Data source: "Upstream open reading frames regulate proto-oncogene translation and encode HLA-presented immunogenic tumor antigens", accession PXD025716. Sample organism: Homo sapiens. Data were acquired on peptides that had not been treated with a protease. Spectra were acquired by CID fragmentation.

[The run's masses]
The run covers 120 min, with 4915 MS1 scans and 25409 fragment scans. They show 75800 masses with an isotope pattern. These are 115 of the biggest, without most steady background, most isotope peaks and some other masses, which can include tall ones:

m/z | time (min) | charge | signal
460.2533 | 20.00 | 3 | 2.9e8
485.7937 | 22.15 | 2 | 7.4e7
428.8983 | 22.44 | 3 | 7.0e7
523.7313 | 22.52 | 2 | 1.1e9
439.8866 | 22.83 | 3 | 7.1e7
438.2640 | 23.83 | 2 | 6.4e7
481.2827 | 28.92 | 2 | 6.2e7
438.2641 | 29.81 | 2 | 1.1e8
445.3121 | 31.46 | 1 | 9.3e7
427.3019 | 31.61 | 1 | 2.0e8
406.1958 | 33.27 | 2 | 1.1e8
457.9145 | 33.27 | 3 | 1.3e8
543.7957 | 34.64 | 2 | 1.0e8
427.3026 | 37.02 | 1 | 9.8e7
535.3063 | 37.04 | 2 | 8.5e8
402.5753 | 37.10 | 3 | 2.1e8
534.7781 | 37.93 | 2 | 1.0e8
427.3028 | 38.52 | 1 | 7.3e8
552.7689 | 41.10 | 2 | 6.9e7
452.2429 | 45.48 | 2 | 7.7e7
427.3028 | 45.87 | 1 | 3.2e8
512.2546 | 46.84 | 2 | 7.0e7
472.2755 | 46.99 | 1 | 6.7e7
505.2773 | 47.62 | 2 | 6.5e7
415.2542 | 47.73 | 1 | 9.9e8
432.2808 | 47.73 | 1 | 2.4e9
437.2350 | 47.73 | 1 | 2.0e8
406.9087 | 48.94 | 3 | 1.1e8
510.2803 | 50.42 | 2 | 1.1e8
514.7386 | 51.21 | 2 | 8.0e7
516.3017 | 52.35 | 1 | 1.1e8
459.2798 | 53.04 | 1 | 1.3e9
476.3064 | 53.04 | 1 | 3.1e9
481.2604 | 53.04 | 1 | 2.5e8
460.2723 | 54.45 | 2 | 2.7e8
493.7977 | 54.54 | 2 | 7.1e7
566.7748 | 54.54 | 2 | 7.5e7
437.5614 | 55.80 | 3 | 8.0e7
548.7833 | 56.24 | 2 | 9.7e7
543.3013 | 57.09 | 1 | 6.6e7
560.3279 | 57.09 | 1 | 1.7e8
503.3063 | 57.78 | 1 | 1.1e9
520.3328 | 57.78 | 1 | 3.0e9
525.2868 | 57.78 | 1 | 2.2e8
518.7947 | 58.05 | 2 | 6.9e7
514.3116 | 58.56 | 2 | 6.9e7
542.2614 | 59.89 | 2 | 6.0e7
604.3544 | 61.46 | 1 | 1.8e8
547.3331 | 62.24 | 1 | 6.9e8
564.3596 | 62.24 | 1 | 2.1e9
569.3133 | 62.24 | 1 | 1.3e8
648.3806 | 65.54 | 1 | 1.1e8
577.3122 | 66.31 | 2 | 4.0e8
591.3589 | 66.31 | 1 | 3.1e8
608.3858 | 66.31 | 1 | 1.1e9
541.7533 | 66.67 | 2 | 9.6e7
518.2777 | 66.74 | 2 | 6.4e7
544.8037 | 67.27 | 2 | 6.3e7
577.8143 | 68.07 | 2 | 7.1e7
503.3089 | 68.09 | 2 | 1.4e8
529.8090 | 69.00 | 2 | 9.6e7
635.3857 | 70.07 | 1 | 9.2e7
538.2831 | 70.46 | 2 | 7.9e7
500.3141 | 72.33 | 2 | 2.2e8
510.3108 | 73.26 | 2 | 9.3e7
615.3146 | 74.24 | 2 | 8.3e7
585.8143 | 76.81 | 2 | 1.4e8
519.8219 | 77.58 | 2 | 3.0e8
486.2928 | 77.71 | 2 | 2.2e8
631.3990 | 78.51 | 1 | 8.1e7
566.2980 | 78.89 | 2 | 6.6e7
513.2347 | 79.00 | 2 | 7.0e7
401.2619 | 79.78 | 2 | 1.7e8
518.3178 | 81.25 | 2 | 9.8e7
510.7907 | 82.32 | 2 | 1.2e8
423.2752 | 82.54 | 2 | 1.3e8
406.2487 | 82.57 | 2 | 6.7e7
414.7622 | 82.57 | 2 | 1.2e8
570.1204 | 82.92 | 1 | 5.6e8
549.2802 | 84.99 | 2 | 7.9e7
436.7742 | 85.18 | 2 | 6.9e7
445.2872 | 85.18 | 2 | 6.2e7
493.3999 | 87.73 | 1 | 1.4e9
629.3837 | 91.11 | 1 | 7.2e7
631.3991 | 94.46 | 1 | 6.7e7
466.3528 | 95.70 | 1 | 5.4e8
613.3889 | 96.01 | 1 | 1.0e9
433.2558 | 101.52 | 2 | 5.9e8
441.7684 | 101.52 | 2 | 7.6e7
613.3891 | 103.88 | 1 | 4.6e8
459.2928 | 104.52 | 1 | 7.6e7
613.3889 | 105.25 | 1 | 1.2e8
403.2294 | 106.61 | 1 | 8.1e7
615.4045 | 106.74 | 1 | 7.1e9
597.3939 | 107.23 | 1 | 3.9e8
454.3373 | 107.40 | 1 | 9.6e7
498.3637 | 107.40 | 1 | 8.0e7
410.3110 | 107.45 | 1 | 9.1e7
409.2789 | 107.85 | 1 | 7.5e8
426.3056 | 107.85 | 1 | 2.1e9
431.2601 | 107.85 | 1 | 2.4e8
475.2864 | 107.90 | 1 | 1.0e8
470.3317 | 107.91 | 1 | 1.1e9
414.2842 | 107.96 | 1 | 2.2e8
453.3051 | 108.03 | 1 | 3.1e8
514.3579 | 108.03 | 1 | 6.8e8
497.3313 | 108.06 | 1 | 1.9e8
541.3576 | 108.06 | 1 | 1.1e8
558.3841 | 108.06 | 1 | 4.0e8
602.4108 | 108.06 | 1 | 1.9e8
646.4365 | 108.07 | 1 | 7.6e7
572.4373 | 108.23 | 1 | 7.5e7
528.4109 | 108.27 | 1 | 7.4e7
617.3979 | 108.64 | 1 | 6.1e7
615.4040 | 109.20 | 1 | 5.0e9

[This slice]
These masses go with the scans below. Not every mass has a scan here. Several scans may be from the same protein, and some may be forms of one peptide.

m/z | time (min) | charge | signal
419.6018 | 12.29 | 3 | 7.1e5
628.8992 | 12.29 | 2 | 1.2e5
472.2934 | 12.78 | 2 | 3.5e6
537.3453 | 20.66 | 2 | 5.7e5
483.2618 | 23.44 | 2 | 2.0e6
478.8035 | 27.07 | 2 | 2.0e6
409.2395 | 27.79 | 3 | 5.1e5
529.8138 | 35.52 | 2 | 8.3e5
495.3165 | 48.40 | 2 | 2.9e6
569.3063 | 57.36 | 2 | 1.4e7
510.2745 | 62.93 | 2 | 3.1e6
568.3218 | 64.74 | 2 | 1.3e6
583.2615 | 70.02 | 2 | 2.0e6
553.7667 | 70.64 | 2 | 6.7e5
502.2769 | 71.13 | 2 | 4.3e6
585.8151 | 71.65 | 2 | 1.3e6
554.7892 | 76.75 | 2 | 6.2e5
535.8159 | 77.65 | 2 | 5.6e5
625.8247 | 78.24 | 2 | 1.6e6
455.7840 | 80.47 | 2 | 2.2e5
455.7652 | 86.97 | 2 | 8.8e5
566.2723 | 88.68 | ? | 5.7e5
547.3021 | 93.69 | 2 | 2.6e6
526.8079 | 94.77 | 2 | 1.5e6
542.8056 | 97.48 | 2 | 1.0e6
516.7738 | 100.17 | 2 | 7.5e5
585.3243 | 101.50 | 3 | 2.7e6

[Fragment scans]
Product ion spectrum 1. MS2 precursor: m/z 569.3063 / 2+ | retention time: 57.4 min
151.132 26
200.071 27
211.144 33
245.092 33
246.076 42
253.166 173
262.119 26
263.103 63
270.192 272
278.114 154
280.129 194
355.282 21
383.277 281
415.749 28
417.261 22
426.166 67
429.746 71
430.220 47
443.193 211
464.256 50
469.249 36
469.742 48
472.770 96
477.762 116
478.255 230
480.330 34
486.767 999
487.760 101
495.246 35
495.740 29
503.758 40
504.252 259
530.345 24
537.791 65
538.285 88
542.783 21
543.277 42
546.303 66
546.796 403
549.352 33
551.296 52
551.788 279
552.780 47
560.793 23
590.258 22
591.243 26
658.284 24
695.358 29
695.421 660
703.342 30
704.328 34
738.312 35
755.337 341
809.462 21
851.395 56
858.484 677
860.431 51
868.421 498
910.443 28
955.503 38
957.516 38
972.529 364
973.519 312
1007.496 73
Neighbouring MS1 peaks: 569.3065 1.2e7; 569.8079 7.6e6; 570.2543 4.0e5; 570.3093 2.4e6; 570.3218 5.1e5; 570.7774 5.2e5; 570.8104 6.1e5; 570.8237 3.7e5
Identified fragments:
y2	280.129
y3	443.193
y5	658.284
y6	755.337
y7	868.421
b2	270.192
b3	383.277
b4	480.330
b6	695.421
b7	858.484
b7++	429.746
b8	972.529
b8++	486.767
y2-H2O	262.119
y2-NH3	263.103
y3-NH3	426.166
y6-NH3	738.312
y7-NH3	851.395
y8-NH3	1007.496
y8-H2O++	503.758
y8-NH3++	504.252
b2-NH3	253.166
b5-H2O	549.352
b8-NH3	955.503
b8-H2O++	477.762
b8-NH3++	478.255
a3	355.282
precursor-NH3++	560.793
internal LP	211.144
internal YN	278.114
internal PSQYN	590.258
Best candidate: IRLPSQYNF, 0.99
Protein: Nuclear pore membrane glycoprotein 210 (NUP210, Q8TEM1)

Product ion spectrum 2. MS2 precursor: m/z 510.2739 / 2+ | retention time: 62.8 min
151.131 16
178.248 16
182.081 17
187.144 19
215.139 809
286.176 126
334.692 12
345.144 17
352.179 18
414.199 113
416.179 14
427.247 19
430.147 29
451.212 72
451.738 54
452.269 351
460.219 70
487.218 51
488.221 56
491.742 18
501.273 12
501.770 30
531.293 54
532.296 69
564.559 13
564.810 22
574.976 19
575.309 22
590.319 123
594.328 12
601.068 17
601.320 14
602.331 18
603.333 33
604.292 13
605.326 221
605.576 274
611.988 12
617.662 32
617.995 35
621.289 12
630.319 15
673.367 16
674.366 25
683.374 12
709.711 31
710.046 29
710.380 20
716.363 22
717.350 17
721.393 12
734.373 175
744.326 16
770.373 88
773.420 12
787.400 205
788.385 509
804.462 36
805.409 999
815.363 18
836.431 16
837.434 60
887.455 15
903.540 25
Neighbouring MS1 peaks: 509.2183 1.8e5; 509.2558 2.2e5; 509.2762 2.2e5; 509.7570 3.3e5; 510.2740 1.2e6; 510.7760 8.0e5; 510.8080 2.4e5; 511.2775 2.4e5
Identified fragments:
y3	286.176
b2	215.139
b5	621.289
b6	734.373
b7	805.409
b6-H2O	716.363
b6-NH3	717.350
b7-H2O	787.400
b7-NH3	788.385
a2	187.144
precursor-H2O++	501.273
Best candidate: TIYENLAPV, 0.99
Protein: Receptor-type tyrosine-protein phosphatase eta (PTPRJ, Q12913)

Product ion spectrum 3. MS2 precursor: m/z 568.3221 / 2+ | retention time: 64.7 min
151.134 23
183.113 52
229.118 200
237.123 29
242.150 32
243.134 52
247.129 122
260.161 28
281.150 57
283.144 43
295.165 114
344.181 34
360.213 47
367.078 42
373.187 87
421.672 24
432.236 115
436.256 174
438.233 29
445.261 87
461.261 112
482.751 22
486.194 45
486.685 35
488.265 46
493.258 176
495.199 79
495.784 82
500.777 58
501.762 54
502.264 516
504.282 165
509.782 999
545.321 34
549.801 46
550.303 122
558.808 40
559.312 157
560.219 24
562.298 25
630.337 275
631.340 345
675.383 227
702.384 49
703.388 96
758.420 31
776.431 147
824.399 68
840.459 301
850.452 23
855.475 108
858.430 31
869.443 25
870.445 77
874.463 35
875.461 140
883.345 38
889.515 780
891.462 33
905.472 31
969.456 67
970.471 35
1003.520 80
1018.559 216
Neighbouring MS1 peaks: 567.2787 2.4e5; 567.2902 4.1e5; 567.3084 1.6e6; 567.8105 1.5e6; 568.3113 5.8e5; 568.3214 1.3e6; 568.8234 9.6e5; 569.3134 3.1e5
Identified fragments:
y2	247.129
y3	360.213
y4	461.261
y6	703.388
b4	562.298
b5	675.383
b6	776.431
b7	889.515
b7++	445.261
b8	1018.559
b8++	509.782
y2-H2O	229.118
b6-H2O	758.420
b7-H2O++	436.256
b8-H2O++	500.777
precursor-H2O++	559.312
internal EI	243.134
internal EIT	344.181
Best candidate: RLYEITIEV, 0.99
Protein: Nuclear pore membrane glycoprotein 210 (NUP210, Q8TEM1)
Looks chimeric with: RQFPTPFQL (2+, m/z 567.31): y2 260.161, b3 432.236, y4 504.282, b5 630.337, y6 702.384, b7 874.463

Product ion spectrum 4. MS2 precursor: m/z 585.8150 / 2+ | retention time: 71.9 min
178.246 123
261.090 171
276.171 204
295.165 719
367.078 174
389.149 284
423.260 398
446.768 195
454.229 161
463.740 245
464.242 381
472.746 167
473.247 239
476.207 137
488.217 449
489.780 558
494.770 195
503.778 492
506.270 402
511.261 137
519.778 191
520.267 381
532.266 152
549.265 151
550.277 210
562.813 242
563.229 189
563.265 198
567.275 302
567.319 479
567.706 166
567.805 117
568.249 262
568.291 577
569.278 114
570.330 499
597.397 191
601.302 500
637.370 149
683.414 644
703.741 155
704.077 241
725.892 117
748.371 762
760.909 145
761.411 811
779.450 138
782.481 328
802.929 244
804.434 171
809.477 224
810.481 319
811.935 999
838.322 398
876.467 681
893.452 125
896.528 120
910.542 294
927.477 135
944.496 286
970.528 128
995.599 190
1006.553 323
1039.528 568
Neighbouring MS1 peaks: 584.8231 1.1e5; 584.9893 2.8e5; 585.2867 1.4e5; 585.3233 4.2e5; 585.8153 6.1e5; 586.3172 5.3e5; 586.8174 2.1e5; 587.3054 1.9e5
Identified fragments:
y2	295.165
y3	423.260
y4	570.330
y5	683.414
y6	782.481
y7	910.542
b2	261.090
b3	389.149
b4	488.217
b5	601.302
b6	748.371
b7	876.467
b8	1039.528
b8++	520.267
b8-H2O++	511.261
Best candidate: MEQVIFKYL, 0.99
Protein: Actin-related protein 3 (ACTR3, P61158)

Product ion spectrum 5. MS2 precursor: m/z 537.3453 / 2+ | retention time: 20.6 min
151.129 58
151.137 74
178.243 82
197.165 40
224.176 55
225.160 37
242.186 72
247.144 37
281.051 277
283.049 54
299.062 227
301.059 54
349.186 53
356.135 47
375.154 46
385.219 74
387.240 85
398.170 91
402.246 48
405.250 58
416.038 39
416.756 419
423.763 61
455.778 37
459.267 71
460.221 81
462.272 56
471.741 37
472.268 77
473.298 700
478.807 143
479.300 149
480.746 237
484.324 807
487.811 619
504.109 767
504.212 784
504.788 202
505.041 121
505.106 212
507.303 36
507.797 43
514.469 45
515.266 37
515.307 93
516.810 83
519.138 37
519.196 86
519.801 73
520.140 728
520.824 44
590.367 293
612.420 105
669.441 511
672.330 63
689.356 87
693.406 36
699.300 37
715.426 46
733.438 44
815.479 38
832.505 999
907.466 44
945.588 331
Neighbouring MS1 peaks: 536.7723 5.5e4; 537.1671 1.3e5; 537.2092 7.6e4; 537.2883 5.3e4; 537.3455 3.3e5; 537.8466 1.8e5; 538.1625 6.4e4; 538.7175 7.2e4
Identified fragments:
y4	484.324
y5	612.420
y6	669.441
y7	832.505
y7++	416.756
y8	945.588
y8++	473.298
b2	242.186
b3	405.250
b4	462.272
b5	590.367
b8++	478.807
y7-NH3	815.479
b2-H2O	224.176
b2-NH3	225.160
b3-H2O	387.240
internal YGK	349.186
Best candidate: KLYGKPIRV, 0.99
Protein: Splicing factor 3B subunit 4 (SF3B4, Q15427)

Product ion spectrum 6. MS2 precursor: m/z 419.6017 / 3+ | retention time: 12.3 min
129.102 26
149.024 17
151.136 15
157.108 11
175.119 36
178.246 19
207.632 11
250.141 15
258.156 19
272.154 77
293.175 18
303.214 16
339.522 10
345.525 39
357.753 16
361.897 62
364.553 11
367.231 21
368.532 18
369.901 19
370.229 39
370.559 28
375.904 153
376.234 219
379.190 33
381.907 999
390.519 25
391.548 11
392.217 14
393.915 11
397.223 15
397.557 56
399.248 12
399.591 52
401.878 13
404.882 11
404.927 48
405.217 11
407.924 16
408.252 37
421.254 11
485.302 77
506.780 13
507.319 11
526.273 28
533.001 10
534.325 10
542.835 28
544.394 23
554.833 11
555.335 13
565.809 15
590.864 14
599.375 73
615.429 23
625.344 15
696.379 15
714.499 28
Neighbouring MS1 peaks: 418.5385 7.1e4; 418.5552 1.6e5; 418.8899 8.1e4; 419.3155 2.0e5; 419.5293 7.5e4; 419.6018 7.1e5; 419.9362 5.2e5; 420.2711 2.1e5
Identified fragments:
y4	544.394
y5	615.429
y6	714.499
y6++	357.753
b2++	157.108
b3++	207.632
b4++	272.154
b7++	421.254
b8++	485.302
b4-NH3	526.273
b5-NH3	625.344
b6-NH3	696.379
Best candidate: RRTEVAKKRL, 0.90
Protein: Putative RNA-binding protein Luc7-like 2 (LUC7L2, Q9Y383)

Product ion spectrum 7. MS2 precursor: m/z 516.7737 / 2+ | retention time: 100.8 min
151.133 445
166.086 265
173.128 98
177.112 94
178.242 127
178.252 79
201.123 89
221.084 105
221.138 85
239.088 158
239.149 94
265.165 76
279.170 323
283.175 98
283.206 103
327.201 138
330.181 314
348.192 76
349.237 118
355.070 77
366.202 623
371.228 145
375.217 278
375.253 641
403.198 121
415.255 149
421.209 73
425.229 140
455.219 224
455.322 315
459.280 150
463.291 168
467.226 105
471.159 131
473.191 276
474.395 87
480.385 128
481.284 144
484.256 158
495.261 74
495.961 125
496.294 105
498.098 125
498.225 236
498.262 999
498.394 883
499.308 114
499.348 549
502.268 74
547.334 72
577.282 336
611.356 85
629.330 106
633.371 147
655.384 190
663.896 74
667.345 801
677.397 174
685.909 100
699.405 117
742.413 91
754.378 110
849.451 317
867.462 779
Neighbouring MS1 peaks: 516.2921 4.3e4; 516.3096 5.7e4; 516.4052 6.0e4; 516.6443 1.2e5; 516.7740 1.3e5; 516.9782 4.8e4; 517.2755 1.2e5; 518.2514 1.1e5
Identified fragments:
y1	166.086
y2	279.170
y3	366.202
b4	421.209
b6	667.345
b7	754.378
b8	867.462
y3-H2O	348.192
y4-H2O	495.261
b4-H2O	403.198
b5-H2O	502.268
b8-H2O	849.451
Best candidate: FVSSVFSLF, 0.99
Protein: Protein-L-histidine N-pros-methyltransferase (METTL9, Q9H1A3)

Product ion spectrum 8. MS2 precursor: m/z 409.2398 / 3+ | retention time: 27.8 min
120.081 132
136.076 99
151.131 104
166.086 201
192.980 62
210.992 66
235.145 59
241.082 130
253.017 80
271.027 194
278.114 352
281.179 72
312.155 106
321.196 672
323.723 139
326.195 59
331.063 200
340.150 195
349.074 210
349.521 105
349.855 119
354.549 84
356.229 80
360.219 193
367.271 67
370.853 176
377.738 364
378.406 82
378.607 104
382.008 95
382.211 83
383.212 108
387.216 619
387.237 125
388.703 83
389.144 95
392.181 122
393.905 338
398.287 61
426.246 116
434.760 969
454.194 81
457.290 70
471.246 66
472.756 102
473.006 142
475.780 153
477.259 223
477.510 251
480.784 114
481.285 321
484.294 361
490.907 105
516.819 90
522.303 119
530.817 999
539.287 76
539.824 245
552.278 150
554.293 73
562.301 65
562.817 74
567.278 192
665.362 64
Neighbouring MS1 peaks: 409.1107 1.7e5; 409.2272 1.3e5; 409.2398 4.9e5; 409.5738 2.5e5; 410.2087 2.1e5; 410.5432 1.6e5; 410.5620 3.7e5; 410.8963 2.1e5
Identified fragments:
y1	166.086
y4	552.278
y5	665.362
b3	398.287
b4++	281.179
b8++	530.817
b7-H2O++	457.290
b8-NH3++	522.303
imm(F)	120.081
imm(Y)	136.076
Best candidate: LRKYIRTEF, 0.99
Protein: Nucleotide-binding oligomerization domain-containing protein 2 (NOD2, Q9HC29)

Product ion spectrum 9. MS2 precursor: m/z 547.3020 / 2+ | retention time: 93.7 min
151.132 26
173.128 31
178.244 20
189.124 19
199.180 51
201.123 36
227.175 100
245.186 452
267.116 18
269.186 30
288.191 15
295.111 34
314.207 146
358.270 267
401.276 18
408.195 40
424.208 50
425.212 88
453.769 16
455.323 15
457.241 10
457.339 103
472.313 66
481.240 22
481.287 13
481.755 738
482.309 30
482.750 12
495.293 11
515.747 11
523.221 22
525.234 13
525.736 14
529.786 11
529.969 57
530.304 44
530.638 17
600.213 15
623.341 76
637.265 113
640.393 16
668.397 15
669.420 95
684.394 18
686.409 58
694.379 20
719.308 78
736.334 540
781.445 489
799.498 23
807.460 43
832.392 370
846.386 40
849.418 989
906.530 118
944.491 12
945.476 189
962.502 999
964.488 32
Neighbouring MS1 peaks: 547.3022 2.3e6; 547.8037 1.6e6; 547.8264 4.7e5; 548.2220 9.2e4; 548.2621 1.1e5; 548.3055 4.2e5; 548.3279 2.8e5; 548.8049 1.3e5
Identified fragments:
y2	245.186
y3	358.270
y4	457.339
y6	686.409
y7	799.498
b2	295.111
b3	408.195
b4	523.221
b5	637.265
b6	736.334
b7	849.418
b8	962.502
y2-H2O	227.175
y6-H2O	668.397
b6-NH3	719.308
b7-NH3	832.392
b8-H2O	944.491
b8-NH3	945.476
a2	267.116
Best candidate: YMIDNVILL, 0.99
Protein: V-type proton ATPase subunit d 1 (ATP6V0D1, P61421) (or a close relative)
Looks chimeric with: SLLPPDALVGL (2+, m/z 547.83): y2 189.124, b2 201.123, y3 288.191, b3 314.207, y4 401.276, y5 472.313, b6 623.341, y7 684.394, b7 694.379, y8 781.445, b8 807.460, b9 906.530

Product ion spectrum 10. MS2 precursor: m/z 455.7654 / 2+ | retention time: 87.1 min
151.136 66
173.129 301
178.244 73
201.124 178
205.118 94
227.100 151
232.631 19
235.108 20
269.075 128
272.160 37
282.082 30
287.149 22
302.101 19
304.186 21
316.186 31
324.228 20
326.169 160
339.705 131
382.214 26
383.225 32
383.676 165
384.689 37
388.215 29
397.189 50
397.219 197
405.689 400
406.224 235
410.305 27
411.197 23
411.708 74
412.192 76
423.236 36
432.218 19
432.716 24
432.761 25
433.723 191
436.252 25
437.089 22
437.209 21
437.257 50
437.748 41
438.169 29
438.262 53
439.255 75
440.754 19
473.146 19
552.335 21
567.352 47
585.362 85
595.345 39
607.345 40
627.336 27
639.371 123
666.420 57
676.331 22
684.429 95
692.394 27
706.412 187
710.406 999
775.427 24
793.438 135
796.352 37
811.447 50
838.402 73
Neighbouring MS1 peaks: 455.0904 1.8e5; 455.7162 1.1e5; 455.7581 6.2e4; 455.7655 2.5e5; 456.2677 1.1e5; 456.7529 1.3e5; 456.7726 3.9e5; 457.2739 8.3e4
Identified fragments:
y2	205.118
y3	304.186
b4	439.255
b6	607.345
b7	706.412
b8	793.438
b8-H2O	775.427
Best candidate: PVLEPAVSV, 0.40; alternatively [Gln->pyro-Glu]-QLTIPAVSV, 0.25

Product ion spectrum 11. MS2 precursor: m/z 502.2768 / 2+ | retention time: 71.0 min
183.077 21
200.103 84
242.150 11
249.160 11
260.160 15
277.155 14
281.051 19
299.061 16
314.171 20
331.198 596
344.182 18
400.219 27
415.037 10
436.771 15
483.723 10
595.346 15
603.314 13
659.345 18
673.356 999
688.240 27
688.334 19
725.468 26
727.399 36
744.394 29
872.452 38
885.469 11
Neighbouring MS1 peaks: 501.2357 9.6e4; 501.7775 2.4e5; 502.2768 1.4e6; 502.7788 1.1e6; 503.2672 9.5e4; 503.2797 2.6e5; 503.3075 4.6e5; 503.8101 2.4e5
Identified fragments:
y2	260.160
y3	331.198
y7	727.399
b2	277.155
b6	673.356
b7	744.394
b8	872.452
y2-H2O	242.150
y3-NH3	314.171
a2	249.160
internal AQ	200.103
Best candidate: LYPEGLAQL, 0.99
Protein: V-type proton ATPase subunit d 1 (ATP6V0D1, P61421)

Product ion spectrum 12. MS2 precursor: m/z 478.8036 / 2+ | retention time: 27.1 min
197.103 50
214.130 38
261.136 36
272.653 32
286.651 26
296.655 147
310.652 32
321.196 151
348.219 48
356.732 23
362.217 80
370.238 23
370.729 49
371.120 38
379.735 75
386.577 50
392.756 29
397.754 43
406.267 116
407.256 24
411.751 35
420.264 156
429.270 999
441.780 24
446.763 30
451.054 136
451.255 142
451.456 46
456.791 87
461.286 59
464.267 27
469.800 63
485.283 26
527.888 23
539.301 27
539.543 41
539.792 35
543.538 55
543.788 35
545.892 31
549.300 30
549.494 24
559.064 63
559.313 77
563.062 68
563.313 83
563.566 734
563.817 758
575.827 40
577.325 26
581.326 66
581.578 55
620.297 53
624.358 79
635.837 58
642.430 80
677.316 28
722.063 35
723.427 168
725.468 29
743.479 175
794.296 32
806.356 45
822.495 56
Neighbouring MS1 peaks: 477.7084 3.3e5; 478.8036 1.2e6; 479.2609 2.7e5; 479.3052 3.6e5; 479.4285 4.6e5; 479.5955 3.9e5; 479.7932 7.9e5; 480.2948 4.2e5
Identified fragments:
y6	642.430
y7	743.479
b2	214.130
b5	485.283
b6++	321.196
b7++	370.729
b8++	420.264
y7-H2O	725.468
y8-NH3++	441.780
b2-NH3	197.103
b6-NH3	624.358
b7-NH3	723.427
b7-NH3++	362.217
b8-NH3	822.495
b8-NH3++	411.751
precursor-H2O++	469.800
Best candidate: GRTGLRVVV, 0.99
Protein: Nuclear pore membrane glycoprotein 210 (NUP210, Q8TEM1)

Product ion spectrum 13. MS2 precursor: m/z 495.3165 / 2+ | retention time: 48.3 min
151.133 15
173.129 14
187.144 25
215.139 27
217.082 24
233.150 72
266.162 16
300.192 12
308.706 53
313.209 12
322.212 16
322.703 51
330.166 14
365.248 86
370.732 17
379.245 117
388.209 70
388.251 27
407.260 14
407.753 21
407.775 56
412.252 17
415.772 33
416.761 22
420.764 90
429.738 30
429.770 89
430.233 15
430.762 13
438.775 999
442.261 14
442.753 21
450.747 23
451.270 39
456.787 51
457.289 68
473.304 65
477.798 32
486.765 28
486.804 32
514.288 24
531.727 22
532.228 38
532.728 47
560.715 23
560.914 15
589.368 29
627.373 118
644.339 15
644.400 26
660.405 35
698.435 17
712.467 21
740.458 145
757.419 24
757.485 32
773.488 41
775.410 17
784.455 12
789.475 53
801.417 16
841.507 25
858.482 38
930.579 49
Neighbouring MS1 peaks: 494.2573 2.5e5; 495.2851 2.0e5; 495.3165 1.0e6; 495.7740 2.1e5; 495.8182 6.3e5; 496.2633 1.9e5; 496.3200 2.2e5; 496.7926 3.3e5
Identified fragments:
y2	233.150
b2	313.209
b4++	266.162
b5	644.400
b5++	322.703
b6	757.485
b6++	379.245
b7++	429.770
y2-H2O	215.139
b4-NH3	514.288
b5-NH3	627.373
b6-NH3	740.458
b6-NH3++	370.732
b7-NH3	841.507
b7-H2O++	420.764
precursor-NH3++	486.804
Best candidate: RRAFIITI, 0.70; alternatively RRAFIITL, 0.25
Protein: V-type proton ATPase subunit d 1 (ATP6V0D1, P61421) (or a close relative)

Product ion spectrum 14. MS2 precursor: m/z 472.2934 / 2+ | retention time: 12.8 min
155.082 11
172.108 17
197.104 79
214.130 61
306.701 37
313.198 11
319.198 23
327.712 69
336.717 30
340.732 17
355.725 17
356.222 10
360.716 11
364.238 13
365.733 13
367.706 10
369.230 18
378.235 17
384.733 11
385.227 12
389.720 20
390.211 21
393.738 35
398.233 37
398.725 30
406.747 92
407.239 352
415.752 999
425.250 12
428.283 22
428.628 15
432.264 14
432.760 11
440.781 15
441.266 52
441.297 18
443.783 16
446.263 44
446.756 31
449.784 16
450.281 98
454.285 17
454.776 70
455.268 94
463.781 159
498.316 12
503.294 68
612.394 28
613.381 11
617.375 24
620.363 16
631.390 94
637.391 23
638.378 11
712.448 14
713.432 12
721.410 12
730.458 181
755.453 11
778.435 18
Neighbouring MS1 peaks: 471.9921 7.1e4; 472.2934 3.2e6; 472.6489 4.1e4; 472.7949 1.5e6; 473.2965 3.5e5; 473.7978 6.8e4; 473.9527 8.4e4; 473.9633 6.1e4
Identified fragments:
y5	503.294
y6	631.390
y7	730.458
y7++	365.733
y8++	443.783
b2	214.130
b3	313.198
b4	441.297
b5	498.316
b6++	327.712
b7++	378.235
b8++	406.747
y6-H2O	613.381
y7-H2O	712.448
y7-NH3	713.432
b2-NH3	197.104
b6-NH3	637.391
b6-NH3++	319.198
b7-H2O++	369.230
b8-NH3++	398.233
precursor-NH3++	463.781
Best candidate: GRVKGRTGL, 0.99
Protein: Nuclear pore membrane glycoprotein 210 (NUP210, Q8TEM1)

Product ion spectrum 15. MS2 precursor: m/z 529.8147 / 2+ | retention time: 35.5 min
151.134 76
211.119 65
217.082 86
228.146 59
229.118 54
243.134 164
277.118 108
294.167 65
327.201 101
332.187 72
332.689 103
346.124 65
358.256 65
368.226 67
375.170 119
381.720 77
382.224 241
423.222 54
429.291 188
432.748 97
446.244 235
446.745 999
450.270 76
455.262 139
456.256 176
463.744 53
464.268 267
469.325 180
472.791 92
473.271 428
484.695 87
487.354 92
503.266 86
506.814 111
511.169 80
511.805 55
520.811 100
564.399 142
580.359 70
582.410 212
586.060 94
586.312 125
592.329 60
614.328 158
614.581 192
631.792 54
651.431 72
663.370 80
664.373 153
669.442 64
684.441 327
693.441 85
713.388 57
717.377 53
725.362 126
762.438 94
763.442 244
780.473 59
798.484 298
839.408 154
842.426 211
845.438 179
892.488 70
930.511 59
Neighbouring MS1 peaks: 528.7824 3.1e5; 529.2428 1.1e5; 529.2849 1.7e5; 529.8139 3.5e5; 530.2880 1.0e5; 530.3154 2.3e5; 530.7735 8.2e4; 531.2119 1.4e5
Identified fragments:
b2	228.146
b4	469.325
b5	582.410
b6	669.442
b7	798.484
b8++	464.268
y2-H2O	243.134
b2-NH3	211.119
b5-H2O	564.399
b6-H2O	651.431
b7-H2O	780.473
b8-H2O++	455.262
precursor-H2O++	520.811
internal SEE	346.124
Best candidate: ARLKLSEEL, 0.99
Protein: Actin-related protein 3 (ACTR3, P61158)

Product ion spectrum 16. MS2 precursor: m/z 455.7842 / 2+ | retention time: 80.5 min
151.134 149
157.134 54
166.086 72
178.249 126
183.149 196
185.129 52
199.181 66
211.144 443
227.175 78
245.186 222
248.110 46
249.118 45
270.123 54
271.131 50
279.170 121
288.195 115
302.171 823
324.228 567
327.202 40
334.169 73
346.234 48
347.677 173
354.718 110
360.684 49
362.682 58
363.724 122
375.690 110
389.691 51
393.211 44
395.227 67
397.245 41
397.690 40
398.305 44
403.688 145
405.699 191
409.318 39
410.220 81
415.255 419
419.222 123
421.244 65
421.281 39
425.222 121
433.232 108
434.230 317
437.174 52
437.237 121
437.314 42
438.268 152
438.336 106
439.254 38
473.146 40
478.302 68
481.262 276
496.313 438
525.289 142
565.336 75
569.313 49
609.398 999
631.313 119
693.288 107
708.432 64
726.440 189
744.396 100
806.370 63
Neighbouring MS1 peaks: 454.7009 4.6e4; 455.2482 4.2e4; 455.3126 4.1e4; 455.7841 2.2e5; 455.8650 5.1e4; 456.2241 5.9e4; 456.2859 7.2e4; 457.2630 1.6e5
Identified fragments:
y3	302.171
y4	415.255
y7	726.440
b2	185.129
b5	496.313
b6	609.398
y4-H2O	397.245
y7-H2O	708.432
b5-H2O	478.302
a2	157.134
internal LIP	324.228
Best candidate: ALPTLIPSV, 0.90
Protein: Zinc finger protein 40 (HIVEP1, P15822)

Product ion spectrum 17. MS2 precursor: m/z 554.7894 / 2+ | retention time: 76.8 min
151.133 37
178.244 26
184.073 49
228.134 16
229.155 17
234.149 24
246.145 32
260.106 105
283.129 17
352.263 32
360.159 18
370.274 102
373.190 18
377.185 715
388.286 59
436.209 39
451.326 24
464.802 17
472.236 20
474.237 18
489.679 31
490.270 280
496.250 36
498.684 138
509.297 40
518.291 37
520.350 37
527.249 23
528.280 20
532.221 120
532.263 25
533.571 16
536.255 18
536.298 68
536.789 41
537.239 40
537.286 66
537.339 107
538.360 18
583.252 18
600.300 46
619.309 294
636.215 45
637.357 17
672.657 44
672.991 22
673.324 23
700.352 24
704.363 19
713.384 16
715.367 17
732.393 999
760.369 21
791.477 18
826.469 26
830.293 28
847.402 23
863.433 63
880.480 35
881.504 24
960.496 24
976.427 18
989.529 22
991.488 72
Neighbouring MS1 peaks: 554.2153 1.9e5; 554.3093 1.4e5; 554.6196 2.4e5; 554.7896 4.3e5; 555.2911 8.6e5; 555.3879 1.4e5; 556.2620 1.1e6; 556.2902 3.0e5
Identified fragments:
y2	246.145
y3	377.185
y4	490.270
y6	704.363
b5	619.309
b6	732.393
b7	863.433
b8	991.488
y2-H2O	228.134
y3-NH3	360.159
b6-NH3	715.367
internal MQ	260.106
internal IMQ	373.190
Best candidate: YLQDVIMQV, 0.99
Protein: Zinc finger protein 511 (ZNF511, Q8NB15)

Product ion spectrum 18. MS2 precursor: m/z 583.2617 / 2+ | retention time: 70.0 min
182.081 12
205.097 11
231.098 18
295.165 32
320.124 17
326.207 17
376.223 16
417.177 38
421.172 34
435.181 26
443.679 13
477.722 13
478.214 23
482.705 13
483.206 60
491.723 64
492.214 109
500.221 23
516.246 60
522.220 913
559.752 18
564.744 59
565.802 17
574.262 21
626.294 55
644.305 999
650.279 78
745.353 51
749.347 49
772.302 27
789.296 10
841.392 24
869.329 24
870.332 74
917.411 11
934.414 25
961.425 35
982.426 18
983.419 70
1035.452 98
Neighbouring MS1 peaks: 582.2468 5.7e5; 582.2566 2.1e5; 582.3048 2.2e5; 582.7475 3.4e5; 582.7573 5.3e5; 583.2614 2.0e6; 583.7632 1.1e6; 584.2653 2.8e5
Identified fragments:
y1	205.097
y2	320.124
y3	421.172
y4	522.220
y6	650.279
y7	749.347
b2	231.098
b3	417.177
b4	516.246
b6	644.305
b7	745.353
b9	961.425
y8-H2O	917.411
b6-H2O	626.294
precursor-H2O++	574.262
Best candidate: TEWVGATTDW, 0.99
Protein: Small ribosomal subunit protein uS2B (RPSA2, A0A8I5KQE6) (or a close relative)

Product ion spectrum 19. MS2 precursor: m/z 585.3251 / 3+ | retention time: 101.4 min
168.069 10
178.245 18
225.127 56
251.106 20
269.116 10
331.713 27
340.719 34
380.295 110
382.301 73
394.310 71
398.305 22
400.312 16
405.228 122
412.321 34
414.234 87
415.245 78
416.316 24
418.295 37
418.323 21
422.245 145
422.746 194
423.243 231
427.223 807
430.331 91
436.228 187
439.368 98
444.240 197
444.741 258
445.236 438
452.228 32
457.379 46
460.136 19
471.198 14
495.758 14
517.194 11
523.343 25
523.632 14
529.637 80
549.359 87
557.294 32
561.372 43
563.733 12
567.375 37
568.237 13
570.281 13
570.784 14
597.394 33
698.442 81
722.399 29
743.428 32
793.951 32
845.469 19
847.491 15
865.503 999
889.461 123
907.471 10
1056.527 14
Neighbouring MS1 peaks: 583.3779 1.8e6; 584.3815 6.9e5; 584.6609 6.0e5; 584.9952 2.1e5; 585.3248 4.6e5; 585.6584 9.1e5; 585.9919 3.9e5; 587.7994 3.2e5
Identified fragments: no ion series assigned
Best candidate: not identified

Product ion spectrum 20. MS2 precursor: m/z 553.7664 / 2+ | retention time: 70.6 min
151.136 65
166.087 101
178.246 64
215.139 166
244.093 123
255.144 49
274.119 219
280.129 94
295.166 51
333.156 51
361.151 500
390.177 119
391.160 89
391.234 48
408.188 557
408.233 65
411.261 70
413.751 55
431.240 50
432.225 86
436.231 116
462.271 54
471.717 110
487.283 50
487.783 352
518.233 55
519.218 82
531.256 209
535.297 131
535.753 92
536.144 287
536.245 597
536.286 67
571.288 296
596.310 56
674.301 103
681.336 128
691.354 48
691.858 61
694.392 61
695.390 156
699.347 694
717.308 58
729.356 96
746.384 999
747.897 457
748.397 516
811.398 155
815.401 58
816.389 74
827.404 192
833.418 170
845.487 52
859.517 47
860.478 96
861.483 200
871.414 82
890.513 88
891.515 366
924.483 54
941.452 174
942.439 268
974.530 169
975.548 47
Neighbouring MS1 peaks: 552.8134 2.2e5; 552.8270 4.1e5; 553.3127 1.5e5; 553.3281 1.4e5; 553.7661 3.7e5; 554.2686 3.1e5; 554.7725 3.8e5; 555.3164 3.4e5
Identified fragments:
y1	166.087
y2	280.129
y3	408.188
y4	536.245
y6	746.384
y7	833.418
b2	274.119
b3	361.151
b5	571.288
b6	699.347
b7	827.404
b8	941.452
y3-H2O	390.177
y3-NH3	391.160
y4-H2O	518.233
y4-NH3	519.218
y6-NH3	729.356
y7-H2O	815.401
y7-NH3	816.389
b6-H2O	681.336
a3	333.156
Best candidate: SWSPLQQNF, 0.99
Protein: Histone-lysine N-methyltransferase EZH2 (EZH2, Q15910) (or a close relative)

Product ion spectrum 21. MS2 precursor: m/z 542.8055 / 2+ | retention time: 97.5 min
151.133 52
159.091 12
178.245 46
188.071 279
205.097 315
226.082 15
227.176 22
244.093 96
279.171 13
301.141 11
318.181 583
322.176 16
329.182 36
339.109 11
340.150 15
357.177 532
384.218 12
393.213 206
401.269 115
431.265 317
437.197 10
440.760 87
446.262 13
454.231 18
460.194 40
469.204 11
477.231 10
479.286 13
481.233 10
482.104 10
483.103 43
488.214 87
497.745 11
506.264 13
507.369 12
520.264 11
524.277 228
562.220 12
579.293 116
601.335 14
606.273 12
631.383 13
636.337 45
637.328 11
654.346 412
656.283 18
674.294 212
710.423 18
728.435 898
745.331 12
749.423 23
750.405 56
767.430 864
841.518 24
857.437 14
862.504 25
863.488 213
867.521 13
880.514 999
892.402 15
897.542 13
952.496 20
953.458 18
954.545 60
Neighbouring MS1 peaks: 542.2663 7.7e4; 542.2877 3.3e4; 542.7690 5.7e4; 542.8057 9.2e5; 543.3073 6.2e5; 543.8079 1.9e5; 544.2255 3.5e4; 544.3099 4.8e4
Identified fragments:
y1	205.097
y2	318.181
y3	431.265
y5	631.383
y6	728.435
y7	841.518
b2	244.093
b3	357.177
b4	454.231
b6	654.346
b7	767.430
b8	880.514
y6-H2O	710.423
b2-H2O	226.082
b3-NH3	340.150
b6-H2O	636.337
b7-H2O	749.423
b7-NH3	750.405
b8-H2O	862.504
b8-NH3	863.488
a3	329.182
internal LI	227.176
imm(W)	159.091
Best candidate: NEIPSLILW, 0.99
Protein: ATPase WRNIP1 (WRNIP1, Q96S55)

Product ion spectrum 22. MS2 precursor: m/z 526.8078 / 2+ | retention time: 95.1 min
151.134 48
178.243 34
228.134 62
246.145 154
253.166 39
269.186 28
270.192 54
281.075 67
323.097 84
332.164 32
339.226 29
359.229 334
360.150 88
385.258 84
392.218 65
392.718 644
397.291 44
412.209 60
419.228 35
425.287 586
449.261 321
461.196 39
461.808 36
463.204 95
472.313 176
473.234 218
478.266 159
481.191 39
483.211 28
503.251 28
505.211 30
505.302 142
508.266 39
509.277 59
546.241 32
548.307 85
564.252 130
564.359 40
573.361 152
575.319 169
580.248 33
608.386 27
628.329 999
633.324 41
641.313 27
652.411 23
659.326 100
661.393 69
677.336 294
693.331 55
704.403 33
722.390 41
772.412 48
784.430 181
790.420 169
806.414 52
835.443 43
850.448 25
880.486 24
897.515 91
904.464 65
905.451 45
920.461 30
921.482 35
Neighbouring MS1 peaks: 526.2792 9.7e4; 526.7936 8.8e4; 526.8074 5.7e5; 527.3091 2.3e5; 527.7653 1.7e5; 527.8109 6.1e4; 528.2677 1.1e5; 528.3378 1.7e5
Identified fragments: no ion series assigned
Best candidate: no reliable match

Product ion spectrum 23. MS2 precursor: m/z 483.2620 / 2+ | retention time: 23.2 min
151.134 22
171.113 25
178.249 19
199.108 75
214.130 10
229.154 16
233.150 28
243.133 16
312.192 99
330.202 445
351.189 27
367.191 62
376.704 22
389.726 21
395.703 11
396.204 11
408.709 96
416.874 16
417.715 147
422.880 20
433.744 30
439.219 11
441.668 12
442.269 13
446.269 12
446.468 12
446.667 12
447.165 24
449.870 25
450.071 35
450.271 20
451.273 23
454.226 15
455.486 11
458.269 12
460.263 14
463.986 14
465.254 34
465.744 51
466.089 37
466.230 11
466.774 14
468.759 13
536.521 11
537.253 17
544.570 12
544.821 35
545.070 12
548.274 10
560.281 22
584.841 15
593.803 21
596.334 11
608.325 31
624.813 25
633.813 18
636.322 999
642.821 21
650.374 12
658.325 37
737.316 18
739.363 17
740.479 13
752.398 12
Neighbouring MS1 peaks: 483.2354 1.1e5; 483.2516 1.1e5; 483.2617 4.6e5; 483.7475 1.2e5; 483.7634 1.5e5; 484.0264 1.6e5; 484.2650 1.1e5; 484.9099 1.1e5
Identified fragments:
y2	233.150
y3	330.202
y7	752.398
y7++	376.704
b2	214.130
b3	351.189
b5	537.253
b6	636.322
b7++	367.191
b8++	417.715
y3-H2O	312.192
b8-H2O++	408.709
a6	608.325
internal PT-CO	171.113
internal PT	199.108
Best candidate: GRHEGVPTL, 0.99
Protein: E3 ubiquitin-protein ligase RNF126 (RNF126, Q9BV68)

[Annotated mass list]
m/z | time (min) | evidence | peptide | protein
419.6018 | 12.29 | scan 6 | RRTEVAKKRL | LUC7L2
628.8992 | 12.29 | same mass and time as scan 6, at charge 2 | RRTEVAKKRL | LUC7L2
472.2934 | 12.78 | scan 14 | GRVKGRTGL | NUP210
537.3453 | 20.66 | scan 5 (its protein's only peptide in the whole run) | KLYGKPIRV | SF3B4 (rests on one peptide)
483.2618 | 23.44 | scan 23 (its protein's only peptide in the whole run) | GRHEGVPTL | RNF126 (rests on one peptide)
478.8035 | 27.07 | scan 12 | GRTGLRVVV | NUP210
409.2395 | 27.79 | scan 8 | LRKYIRTEF | NOD2
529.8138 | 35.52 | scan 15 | ARLKLSEEL | ACTR3
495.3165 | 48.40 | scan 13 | RRAFIITI (I or L uncertain) | ATP6V0D1 (or a close relative)
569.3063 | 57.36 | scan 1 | IRLPSQYNF | NUP210
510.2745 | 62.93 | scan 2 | TIYENLAPV | PTPRJ
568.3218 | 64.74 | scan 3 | RLYEITIEV | NUP210
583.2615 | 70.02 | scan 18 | TEWVGATTDW | RPSA2 (or a close relative)
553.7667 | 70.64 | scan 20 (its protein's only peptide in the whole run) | SWSPLQQNF | EZH2 (or a close relative) (rests on one peptide)
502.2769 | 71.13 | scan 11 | LYPEGLAQL | ATP6V0D1
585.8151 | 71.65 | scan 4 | MEQVIFKYL | ACTR3
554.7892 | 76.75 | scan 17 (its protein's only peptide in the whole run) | YLQDVIMQV | ZNF511 (rests on one peptide)
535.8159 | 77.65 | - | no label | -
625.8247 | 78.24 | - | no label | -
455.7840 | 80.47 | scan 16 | ALPTLIPSV | HIVEP1
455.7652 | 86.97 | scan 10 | PVLEPAVSV (only a guess) | -
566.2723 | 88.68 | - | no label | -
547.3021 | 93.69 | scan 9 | YMIDNVILL | ATP6V0D1 (or a close relative)
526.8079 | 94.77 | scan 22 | no label | -
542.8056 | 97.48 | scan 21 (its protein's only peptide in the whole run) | NEIPSLILW | WRNIP1 (rests on one peptide)
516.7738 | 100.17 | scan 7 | FVSSVFSLF | METTL9
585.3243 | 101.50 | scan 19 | no label | -

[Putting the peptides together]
- Scans 1, 3, 12 and 14: 4 peptides of Nuclear pore membrane glycoprotein 210 (NUP210, Q8TEM1). These scans cover residues 364-372, 1231-1239 and 1245-1257 of its 1887 residues.
- Scans 4 and 15: 2 peptides of Actin-related protein 3 (ACTR3, P61158). These scans cover residues 93-101 and 345-353 of its 418 residues.
- Scans 9, 11 and 13: 3 peptides of V-type proton ATPase subunit d 1 (ATP6V0D1, P61421). These scans cover residues 104-112, 218-225 and 247-255 of its 351 residues. 2 of the peptides could also come from a close relative.